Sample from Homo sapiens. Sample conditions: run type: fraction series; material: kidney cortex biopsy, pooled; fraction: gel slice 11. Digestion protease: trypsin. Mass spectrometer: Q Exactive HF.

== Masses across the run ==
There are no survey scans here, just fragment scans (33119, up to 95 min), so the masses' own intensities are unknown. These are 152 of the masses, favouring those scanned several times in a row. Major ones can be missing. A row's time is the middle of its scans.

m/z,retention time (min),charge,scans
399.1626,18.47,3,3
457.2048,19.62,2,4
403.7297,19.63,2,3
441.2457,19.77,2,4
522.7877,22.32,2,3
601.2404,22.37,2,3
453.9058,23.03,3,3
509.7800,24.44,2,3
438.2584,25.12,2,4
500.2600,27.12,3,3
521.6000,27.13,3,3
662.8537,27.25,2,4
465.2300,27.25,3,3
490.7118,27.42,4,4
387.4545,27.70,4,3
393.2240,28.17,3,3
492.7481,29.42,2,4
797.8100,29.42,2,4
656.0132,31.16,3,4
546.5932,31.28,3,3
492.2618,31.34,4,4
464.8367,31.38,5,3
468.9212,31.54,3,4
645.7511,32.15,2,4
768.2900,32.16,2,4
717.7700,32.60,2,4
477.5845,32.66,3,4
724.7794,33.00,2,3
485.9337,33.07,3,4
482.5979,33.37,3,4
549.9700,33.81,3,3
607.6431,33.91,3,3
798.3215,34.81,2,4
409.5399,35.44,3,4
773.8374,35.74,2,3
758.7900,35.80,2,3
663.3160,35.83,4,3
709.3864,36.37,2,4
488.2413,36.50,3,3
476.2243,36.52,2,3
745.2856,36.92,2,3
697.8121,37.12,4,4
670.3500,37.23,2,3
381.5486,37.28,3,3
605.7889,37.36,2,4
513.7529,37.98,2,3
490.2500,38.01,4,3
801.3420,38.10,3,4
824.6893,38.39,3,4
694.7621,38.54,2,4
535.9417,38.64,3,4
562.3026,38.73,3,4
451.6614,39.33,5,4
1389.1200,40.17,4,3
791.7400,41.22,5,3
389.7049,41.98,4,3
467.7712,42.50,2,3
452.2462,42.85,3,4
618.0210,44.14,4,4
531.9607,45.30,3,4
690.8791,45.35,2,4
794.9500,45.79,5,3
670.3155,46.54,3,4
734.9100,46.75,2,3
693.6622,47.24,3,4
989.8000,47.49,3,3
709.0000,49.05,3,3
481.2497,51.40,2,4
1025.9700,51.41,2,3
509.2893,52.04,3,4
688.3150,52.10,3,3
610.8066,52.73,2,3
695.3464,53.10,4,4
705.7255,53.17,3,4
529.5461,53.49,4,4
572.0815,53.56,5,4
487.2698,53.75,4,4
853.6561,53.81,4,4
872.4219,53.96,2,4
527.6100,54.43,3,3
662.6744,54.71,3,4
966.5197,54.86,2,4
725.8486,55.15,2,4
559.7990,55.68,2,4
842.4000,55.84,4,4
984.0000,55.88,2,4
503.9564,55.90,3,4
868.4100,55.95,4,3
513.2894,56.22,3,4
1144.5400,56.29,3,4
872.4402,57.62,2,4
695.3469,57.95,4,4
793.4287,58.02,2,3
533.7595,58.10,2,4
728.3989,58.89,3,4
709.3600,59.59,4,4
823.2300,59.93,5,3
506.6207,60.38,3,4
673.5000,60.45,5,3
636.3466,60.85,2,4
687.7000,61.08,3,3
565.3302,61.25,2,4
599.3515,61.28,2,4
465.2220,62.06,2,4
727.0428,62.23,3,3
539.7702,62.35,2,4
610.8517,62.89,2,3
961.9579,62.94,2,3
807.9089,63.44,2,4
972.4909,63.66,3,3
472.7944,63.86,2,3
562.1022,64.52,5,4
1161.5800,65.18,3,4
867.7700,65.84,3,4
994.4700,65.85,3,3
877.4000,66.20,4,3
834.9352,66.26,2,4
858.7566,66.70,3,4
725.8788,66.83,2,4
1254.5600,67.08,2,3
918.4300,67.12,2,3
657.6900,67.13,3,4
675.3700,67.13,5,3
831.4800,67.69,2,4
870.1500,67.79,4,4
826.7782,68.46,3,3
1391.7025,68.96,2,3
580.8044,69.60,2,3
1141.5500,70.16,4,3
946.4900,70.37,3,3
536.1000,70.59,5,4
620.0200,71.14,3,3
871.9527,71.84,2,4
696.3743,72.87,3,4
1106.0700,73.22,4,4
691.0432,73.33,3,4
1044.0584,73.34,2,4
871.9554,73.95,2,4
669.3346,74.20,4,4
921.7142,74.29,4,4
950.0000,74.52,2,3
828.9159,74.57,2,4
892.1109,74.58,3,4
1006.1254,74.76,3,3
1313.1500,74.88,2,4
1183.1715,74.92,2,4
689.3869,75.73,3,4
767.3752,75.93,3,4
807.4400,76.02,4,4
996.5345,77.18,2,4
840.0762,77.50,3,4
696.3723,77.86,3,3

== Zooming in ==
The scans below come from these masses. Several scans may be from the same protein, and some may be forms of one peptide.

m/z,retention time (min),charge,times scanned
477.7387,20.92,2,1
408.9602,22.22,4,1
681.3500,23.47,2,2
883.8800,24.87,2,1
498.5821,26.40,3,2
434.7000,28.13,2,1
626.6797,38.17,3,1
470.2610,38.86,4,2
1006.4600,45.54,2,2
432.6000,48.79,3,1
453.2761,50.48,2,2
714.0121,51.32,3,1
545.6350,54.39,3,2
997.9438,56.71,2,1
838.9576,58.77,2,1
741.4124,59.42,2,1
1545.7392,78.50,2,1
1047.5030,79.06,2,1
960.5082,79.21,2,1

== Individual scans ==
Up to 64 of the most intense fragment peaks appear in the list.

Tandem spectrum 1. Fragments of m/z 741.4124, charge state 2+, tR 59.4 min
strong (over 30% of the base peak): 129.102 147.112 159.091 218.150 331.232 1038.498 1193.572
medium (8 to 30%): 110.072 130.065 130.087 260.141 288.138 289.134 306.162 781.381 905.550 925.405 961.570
Peptide candidates: {"WFDKSFNLIIAK": "99%"}
Protein: Carnitine O-palmitoyltransferase 2, mitochondrial (CPT2, P23786)
Peak identities: y1-H2O = 129.10; y1-NH3 = 130.09; y1 = 147.11; imm. W = 159.09; y2 = 218.15; a2 = 306.16; y3 = 331.23; y8 = 905.55; b7 = 925.41; b8 = 1038.50

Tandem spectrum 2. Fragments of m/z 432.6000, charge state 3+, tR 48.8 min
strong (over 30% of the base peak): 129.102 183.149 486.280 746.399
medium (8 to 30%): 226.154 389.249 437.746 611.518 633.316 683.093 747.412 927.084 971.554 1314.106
Peptide candidates: {"LPIPKLEDTIR isolated at M+1": "99%"}
Protein: Carnitine O-palmitoyltransferase 2, mitochondrial (CPT2, P23786)
Peak identities: a2 = 183.15; int. PK = 226.15; y3 = 389.25; y7++ = 437.75; y8++ = 486.28; y5 = 633.32; y6 = 746.40; y8 = 971.55

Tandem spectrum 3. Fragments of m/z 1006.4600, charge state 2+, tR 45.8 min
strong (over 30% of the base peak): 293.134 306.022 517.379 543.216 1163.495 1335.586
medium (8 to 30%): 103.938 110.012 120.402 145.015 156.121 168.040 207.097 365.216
Peptide candidates: {"QYGQTVATYESC[+57.0215]STAAFK": "60%"}
Protein: Carnitine O-palmitoyltransferase 2, mitochondrial (CPT2, P23786), if the peptide is right
Peak identities: y3 = 365.22; y10 = 1163.50; y12 = 1335.59

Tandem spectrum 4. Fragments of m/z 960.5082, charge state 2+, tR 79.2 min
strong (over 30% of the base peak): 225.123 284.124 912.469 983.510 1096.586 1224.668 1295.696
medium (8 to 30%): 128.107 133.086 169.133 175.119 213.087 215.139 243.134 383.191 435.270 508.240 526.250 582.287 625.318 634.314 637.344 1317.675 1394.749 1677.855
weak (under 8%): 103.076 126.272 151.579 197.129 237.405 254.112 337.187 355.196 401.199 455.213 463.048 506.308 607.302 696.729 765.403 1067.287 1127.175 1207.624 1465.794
Peptide candidates: {"[+42.0106]-LSPDAVAQLAFQMAFLR": "75%"}
Protein: Carnitine O-palmitoyltransferase 2, mitochondrial (CPT2, P23786), if the peptide is right
Peak identities: a1 = 128.11; y1 = 175.12; int. PD = 213.09; a2 = 215.14; b2-H2O = 225.12; b2 = 243.13; int. PDA = 284.12; int. PDAV = 383.19; y3 = 435.27; b4 = 455.21; y4 = 506.31; b5-H2O = 508.24; b5 = 526.25; int. PDAVAQ = 582.29; b6-H2O = 607.30; b6 = 625.32; y5 = 637.34; y6 = 765.40; y7 = 912.47; y8 = 983.51; y9 = 1096.59; y10-NH3 = 1207.62; y10 = 1224.67; y11 = 1295.70; y12 = 1394.75; y13 = 1465.79; y15 = 1677.86

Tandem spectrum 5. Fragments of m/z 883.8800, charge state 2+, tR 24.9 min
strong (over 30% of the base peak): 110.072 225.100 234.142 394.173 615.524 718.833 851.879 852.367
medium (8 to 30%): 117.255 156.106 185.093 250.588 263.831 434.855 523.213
Peptide candidates: {"HSAGELQQM[+15.9949]M[+15.9949]VEC[+57.0215]SK": "90%"}
Protein: Carnitine O-palmitoyltransferase 2, mitochondrial (CPT2, P23786)
Peak identities: imm. H = 110.07; b2 = 225.10; y2 = 234.14; y3 = 394.17; y4 = 523.21; precursor-CH4SO++ = 851.88

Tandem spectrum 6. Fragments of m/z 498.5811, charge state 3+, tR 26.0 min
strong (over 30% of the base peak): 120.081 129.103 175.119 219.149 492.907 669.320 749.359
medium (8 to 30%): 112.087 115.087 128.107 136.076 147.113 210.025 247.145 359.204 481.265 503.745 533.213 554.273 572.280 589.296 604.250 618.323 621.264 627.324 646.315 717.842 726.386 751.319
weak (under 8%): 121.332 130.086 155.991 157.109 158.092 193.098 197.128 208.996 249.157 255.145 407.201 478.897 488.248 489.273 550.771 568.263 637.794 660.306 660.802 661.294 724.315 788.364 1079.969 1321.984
Peptide candidates: {"RC[+57.0215]SEAFVREPSR": "99%"}
Protein: Carnitine O-palmitoyltransferase 2, mitochondrial (CPT2, P23786)
Peak identities: imm. R-NH3 = 112.09; imm. F = 120.08; y1-H2O = 157.11; y1-NH3 = 158.09; y1 = 175.12; int. FV-CO = 219.15; int. FV = 247.15; y3 = 359.20; y8++ = 481.27; y4 = 488.25; precursor-NH3+++ = 492.91; b8++ = 503.75; b4 = 533.21; b9++ = 568.26; y10++ = 589.30; b5 = 604.25; y5-NH3 = 627.32; b11++ = 660.31; y11-NH3++ = 660.80; y11++ = 669.32; y6-NH3 = 726.39; b6 = 751.32

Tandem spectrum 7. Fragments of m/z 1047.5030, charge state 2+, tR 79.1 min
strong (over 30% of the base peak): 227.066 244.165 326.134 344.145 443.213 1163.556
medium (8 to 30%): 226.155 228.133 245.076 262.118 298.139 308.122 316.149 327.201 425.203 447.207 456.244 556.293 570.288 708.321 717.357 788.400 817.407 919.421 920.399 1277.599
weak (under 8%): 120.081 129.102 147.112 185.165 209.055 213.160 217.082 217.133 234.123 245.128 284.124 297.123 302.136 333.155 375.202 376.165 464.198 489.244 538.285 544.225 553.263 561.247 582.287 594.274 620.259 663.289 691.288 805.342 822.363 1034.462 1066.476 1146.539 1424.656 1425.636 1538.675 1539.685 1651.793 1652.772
Peptide candidates: {"[+42.0106]-DSVVLNFNPFMAFNPDPK": "85%"}
Protein: Carnitine O-palmitoyltransferase 2, mitochondrial (CPT2, P23786)
Peak identities: imm. F = 120.08; y1-H2O = 129.10; y1 = 147.11; int. VL-CO = 185.17; int. VL = 213.16; a2 = 217.08; int. PF-CO = 217.13; y2-H2O = 226.16; b2-H2O = 227.07; int. LN = 228.13; int. NF-CO = 234.12; y2 = 244.17; b2 = 245.08; int. PF = 245.13; int. NF = 262.12; a3 = 316.15; b3-H2O = 326.13; int. VLN = 327.20; int. AFN = 333.16; b3 = 344.15; int. LNF = 375.20; int. PFM = 376.17; b4-H2O = 425.20; b4 = 443.21; int. PFMA = 447.21; y4 = 456.24; int. MAFN = 464.20; int. LNFN = 489.24; b5-H2O = 538.29; y5-NH3 = 553.26; b5 = 556.29; y5 = 570.29; y10++ = 582.29; int. PFMAF = 594.27; int. PFMAFN = 708.32; y6 = 717.36; y7 = 788.40; b7 = 817.41; y8 = 919.42; y10-NH3 = 1146.54; y10 = 1163.56; y11 = 1277.60; y12 = 1424.66; y14 = 1651.79

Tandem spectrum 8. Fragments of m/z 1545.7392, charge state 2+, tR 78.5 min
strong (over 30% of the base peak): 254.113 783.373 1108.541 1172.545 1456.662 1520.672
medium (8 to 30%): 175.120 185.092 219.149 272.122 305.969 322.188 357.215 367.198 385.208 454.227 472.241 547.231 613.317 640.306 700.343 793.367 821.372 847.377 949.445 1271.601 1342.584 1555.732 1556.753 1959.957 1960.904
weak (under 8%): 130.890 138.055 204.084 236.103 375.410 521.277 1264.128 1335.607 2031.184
Peptide candidates: {"FVPSSLSWYGAYLVNAYPLDM[+15.9949]SQYFR": "90%"}
Protein: Carnitine O-palmitoyltransferase 2, mitochondrial (CPT2, P23786)
Peak identities: y1 = 175.12; a2 = 219.15; int. PSS-H2O = 254.11; int. PSS = 272.12; y2 = 322.19; int. PSSL = 385.21; int. PSSLS = 472.24; y4 = 613.32; y5 = 700.34; y6 = 847.38; y9-CH4SO = 1108.54; y9 = 1172.55; y10-CH4SO = 1271.60; y10 = 1335.61; y12 = 1520.67; y17-CH4SO = 1959.96

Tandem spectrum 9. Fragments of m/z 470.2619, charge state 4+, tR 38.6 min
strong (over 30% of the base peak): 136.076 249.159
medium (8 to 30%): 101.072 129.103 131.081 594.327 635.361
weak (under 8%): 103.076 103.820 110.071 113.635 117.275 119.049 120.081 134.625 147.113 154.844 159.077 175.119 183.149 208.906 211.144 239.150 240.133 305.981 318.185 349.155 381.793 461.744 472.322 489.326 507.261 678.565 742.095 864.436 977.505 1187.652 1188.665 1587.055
Peptide candidates: {"YLSAQKPLLNDGQFRK": "90%"}
Protein: Carnitine O-palmitoyltransferase 2, mitochondrial (CPT2, P23786)
Peak identities: imm. Q = 101.07; imm. F = 120.08; y1-H2O = 129.10; int. SA-CO = 131.08; imm. Y = 136.08; y1 = 147.11; int. SA = 159.08; int. PL-CO = 183.15; int. PL = 211.14; a2 = 249.16; y5++ = 318.19; y10++ = 594.33; y5 = 635.36; y7 = 864.44; y8 = 977.51; y10 = 1187.65; y10 isotope = 1188.67

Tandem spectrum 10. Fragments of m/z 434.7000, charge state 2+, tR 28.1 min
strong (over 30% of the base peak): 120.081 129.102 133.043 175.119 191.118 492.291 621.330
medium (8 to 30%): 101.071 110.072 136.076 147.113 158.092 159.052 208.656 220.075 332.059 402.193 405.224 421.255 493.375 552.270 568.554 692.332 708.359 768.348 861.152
Peptide candidates: {"C[+57.0215]SEAFVR": "90%"}
Protein: Carnitine O-palmitoyltransferase 2, mitochondrial (CPT2, P23786)
Peak identities: imm. F = 120.08; a1 = 133.04; y1-NH3 = 158.09; y1 = 175.12; a2 = 220.08; y3 = 421.26; y4 = 492.29; y5 = 621.33; y6 = 708.36

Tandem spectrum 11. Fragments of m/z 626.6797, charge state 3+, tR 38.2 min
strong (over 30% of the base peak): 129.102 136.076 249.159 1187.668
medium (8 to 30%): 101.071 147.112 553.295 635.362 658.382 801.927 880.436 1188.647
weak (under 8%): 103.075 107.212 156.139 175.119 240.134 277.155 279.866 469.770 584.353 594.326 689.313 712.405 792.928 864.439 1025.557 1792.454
Same neutral mass as scan 9, in a different charge state and at about the same time. Shared peaks include that scan's y1, y5, y7, y10 and y10++.
Peptide candidates: {"YLSAQKPLLNDGQFRK": "90%"}
Protein: Carnitine O-palmitoyltransferase 2, mitochondrial (CPT2, P23786)
Peak identities: imm. Q = 101.07; y1-H2O = 129.10; imm. Y = 136.08; y1 = 147.11; a2 = 249.16; b2 = 277.16; int. PLLND = 553.30; y10++ = 594.33; y5 = 635.36; y11++ = 658.38; y14-NH3++ = 792.93; y7 = 864.44; y10 = 1187.67

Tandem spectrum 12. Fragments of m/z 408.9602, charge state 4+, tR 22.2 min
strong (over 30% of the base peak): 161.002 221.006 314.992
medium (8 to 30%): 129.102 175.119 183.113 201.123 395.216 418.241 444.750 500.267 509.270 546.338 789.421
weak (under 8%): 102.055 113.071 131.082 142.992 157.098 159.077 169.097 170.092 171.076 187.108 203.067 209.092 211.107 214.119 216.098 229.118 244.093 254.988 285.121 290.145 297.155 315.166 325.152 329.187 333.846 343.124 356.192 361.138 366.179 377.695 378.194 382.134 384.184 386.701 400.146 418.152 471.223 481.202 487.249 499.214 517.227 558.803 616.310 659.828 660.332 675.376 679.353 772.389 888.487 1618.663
Peptide candidates: {"VGGTSDVEVNEKKDR": "99%"}
Protein: 60 kDa heat shock protein, mitochondrial (HSPD1, P10809)
Peak identities: imm. E = 102.06; a2 = 129.10; b2 = 157.10; y1 = 175.12; b3 = 214.12; int. GGT = 216.10; y2 = 290.15; b4-H2O = 297.16; b4 = 315.17; y5-H2O++ = 329.19; int. GTSD = 361.14; b5-H2O = 384.18; y6-NH3++ = 386.70; y6++ = 395.22; y3 = 418.24; y7++ = 444.75; b6-H2O = 499.21; y8-H2O++ = 500.27; y8++ = 509.27; b6 = 517.23; y4 = 546.34; y9++ = 558.80; y10++ = 616.31; y11++ = 659.83; y11++ isotope = 660.33; y5 = 675.38; y6-NH3 = 772.39; y6 = 789.42; y7 = 888.49

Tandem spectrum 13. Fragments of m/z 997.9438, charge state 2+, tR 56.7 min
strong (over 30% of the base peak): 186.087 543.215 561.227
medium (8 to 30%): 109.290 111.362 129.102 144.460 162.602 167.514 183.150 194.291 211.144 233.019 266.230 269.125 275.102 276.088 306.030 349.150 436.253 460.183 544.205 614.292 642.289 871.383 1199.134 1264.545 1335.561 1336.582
Peptide candidates: {"[-17.0265]-QYGQTVATYESC[+57.0215]STAAFK": "90%"}
Protein: Carnitine O-palmitoyltransferase 2, mitochondrial (CPT2, P23786)
Peak identities: y1-H2O = 129.10; int. GQ = 186.09; b2 = 275.10; int. YGQ = 349.15; y4 = 436.25; b4 = 460.18; b5-H2O = 543.22; b5-NH3 = 544.21; b5 = 561.23; b6-H2O = 642.29; y8 = 871.38; y11 = 1264.55

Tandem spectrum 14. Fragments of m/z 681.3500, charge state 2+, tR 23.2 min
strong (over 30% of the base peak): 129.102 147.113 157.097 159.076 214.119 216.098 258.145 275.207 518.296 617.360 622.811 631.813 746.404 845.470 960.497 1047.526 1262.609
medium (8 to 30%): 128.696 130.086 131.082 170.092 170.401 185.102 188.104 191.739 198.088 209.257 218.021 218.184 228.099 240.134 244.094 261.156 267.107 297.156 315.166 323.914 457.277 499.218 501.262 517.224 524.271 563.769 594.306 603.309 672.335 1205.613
Compared with scan 12, this peptide measures about 271.13 Da lighter. The peaks in common include scan 12's b2, b3, b4 and b6. Shifted by that mass, divided by the ion's charge: scan 12's y3 to 147.11 (y1 here), y4 to 275.21 (y2 here), y6 to 518.30 (y4 here), y7 to 617.36 (y5 here), y11++ to 524.27 (y9++ here).
Peptide candidates: {"VGGTSDVEVNEKK": "99%"}
Protein: 60 kDa heat shock protein, mitochondrial (HSPD1, P10809)
Peak identities: a2 = 129.10; y1-NH3 = 130.09; int. GT-CO = 131.08; y1 = 147.11; b2 = 157.10; int. GT = 159.08; int. GGT-H2O = 198.09; b3 = 214.12; int. GGT = 216.10; int. EK-H2O = 240.13; int. NE = 244.09; int. EK = 258.15; y2 = 275.21; b4-H2O = 297.16; b4 = 315.17; b6-H2O = 499.22; y4-NH3 = 501.26; b6 = 517.22; y4 = 518.30; y9++ = 524.27; y11-H2O++ = 594.31; y11++ = 603.31; y5 = 617.36; y12-H2O++ = 622.81; y12++ = 631.81; precursor-H2O++ = 672.34; y6 = 746.40; y7 = 845.47; y8 = 960.50; y9 = 1047.53; y11 = 1205.61; y12 = 1262.61

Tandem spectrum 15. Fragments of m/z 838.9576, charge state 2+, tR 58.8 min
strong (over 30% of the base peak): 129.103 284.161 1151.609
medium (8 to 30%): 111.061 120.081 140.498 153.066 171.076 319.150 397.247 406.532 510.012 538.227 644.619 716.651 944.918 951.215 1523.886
Peptide candidates: {"[+42.0106]-AGLLEPEVFHLNPAK": "35%"}
Protein: Carnitine O-palmitoyltransferase 2, mitochondrial (CPT2, P23786), if the peptide is right
Peak identities: imm. F = 120.08; y1-H2O = 129.10; b2-H2O = 153.07; b2 = 171.08; b3 = 284.16; b4 = 397.25; y10 = 1151.61

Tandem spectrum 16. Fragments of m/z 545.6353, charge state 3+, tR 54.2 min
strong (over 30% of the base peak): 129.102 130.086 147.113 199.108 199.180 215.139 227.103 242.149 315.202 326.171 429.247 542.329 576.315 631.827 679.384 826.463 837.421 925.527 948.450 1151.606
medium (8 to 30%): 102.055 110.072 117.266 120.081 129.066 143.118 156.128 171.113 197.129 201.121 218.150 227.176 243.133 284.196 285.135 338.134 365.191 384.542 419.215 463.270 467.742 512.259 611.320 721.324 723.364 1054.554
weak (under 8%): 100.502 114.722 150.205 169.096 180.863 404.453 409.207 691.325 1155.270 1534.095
Peptide candidates: {"AGLLEPEVFHLNPAK": "99%"}
Protein: Carnitine O-palmitoyltransferase 2, mitochondrial (CPT2, P23786)
Peak identities: imm. E = 102.06; imm. H = 110.07; imm. F = 120.08; b2 = 129.07; y1-H2O = 129.10; y1-NH3 = 130.09; int. GL-CO = 143.12; y1 = 147.11; int. PA = 169.10; int. GL = 171.11; int. EP-CO = 199.11; int. LL-CO = 199.18; y2-NH3 = 201.12; int. LE-CO = 215.14; y2 = 218.15; int. EP = 227.10; int. LL = 227.18; b3 = 242.15; int. LE = 243.13; int. GLL = 284.20; int. FH = 285.14; y3 = 315.20; int. PEV = 326.17; int. HLN = 365.19; y4 = 429.25; y8++ = 463.27; int. FHLN = 512.26; y5 = 542.33; y10++ = 576.32; y11-H2O++ = 631.83; y6 = 679.38; y7 = 826.46; y8 = 925.53; y9 = 1054.55; y10 = 1151.61

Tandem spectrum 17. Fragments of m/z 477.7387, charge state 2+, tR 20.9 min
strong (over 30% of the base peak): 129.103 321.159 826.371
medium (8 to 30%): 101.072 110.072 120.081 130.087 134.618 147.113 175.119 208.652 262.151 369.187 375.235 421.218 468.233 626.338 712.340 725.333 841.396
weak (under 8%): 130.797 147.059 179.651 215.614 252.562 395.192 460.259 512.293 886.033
Peptide candidates: {"KTEQFC[+71.0371]K": "90%"}
Protein: Carnitine O-palmitoyltransferase 2, mitochondrial (CPT2, P23786)
Peak identities: imm. Q = 101.07; imm. F = 120.08; y1-H2O = 129.10; y1-NH3 = 130.09; y1 = 147.11; y2 = 321.16; y3 = 468.23; y5 = 725.33; y6 = 826.37

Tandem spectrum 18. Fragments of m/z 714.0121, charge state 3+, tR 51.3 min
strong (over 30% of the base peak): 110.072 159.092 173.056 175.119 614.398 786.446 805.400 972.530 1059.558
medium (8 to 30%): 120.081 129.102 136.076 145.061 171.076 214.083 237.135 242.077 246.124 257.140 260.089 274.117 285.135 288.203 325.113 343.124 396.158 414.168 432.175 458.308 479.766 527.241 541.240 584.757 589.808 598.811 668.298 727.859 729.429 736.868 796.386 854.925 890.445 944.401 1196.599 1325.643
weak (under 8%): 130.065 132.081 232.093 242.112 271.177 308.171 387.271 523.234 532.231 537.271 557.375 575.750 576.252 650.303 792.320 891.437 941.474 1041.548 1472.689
Peptide candidates: {"DGSTAVHFEHSWGDGVAVLR": "99%"}
Protein: Carnitine O-palmitoyltransferase 2, mitochondrial (CPT2, P23786)
Peak identities: imm. H = 110.07; imm. F = 120.08; a2 = 145.06; imm. W = 159.09; b2 = 173.06; y1 = 175.12; a3 = 232.09; int. VH = 237.14; b3-H2O = 242.08; int. SW-CO = 246.12; int. HF-CO = 257.14; b3 = 260.09; y2-NH3 = 271.18; int. SW = 274.12; int. HF = 285.14; y2 = 288.20; int. AVH = 308.17; b4-H2O = 343.12; y3 = 387.27; b5-H2O = 414.17; b5 = 432.18; y4 = 458.31; b10-H2O++ = 532.23; b10++ = 541.24; y5 = 557.38; b11-H2O++ = 575.75; b11-H2O++ isotope = 576.25; b11++ = 584.76; y11-H2O++ = 589.81; y11++ = 598.81; y6 = 614.40; b7 = 668.30; y13-H2O++ = 727.86; y7 = 729.43; y13++ = 736.87; y8 = 786.45; b15++ = 792.32; y14-H2O++ = 796.39; y14++ = 805.40; y15++ = 854.93; y16++ = 890.45; b9 = 944.40; y9 = 972.53; y10-H2O = 1041.55; y10 = 1059.56; y11 = 1196.60; y12 = 1325.64

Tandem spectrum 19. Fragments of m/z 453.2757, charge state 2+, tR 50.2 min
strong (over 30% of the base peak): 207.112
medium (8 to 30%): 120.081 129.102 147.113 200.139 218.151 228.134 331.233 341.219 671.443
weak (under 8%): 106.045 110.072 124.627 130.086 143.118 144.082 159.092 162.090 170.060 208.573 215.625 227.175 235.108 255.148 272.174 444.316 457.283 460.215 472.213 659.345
Compared with scan 1, this peptide measures about 576.27 Da lighter. Recurring here: that scan's y1, y2 and y3.
Peptide candidates: {"SFNLIIAK": "99%"}
Protein: Carnitine O-palmitoyltransferase 2, mitochondrial (CPT2, P23786)
Peak identities: imm. F = 120.08; y1-H2O = 129.10; y1-NH3 = 130.09; y1 = 147.11; y2-H2O = 200.14; a2 = 207.11; y2 = 218.15; int. LI = 227.18; int. NL = 228.13; b2 = 235.11; y3 = 331.23; int. NLI = 341.22; y4 = 444.32; y6 = 671.44

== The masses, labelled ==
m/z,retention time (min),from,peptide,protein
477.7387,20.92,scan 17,KTEQFC[+71.0371]K,CPT2
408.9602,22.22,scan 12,VGGTSDVEVNEKKDR,HSPD1
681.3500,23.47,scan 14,VGGTSDVEVNEKK,HSPD1
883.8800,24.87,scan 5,HSAGELQQM[+15.9949]M[+15.9949]VEC[+57.0215]SK,CPT2
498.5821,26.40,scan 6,RC[+57.0215]SEAFVREPSR,CPT2
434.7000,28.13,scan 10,C[+57.0215]SEAFVR,CPT2
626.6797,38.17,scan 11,YLSAQKPLLNDGQFRK,CPT2
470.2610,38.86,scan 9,YLSAQKPLLNDGQFRK,CPT2
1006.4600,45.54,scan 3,QYGQTVATYESC[+57.0215]STAAFK (uncertain),"CPT2, if the peptide is right"
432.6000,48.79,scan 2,LPIPKLEDTIR isolated at M+1,CPT2
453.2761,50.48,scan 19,SFNLIIAK,CPT2
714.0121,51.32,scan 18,DGSTAVHFEHSWGDGVAVLR,CPT2
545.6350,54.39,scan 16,AGLLEPEVFHLNPAK,CPT2
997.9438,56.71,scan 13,[-17.0265]-QYGQTVATYESC[+57.0215]STAAFK,CPT2
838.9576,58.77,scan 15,[+42.0106]-AGLLEPEVFHLNPAK (only a guess),"CPT2, if the peptide is right"
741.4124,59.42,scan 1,WFDKSFNLIIAK,CPT2
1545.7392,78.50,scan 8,FVPSSLSWYGAYLVNAYPLDM[+15.9949]SQYFR,CPT2
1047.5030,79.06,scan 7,[+42.0106]-DSVVLNFNPFMAFNPDPK,CPT2
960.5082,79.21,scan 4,[+42.0106]-LSPDAVAQLAFQMAFLR (uncertain),"CPT2, if the peptide is right"

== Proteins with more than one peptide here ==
- Scans 1, 2, 5, 6, 7, 8, 9, 10, 11, 13, 16, 17, 18 and 19: 13 peptides of Carnitine O-palmitoyltransferase 2, mitochondrial (CPT2, P23786). These scans cover residues 52-62, 64-85, 125-142, 168-182, 194-219, 351-382, 478-495 and 511-537 of its 658 residues. Scans 3, 4 and 15 may belong here too.
- Scans 12 and 14: 2 peptides of 60 kDa heat shock protein, mitochondrial (HSPD1, P10809). These scans cover residues 406-420 of its 573 residues.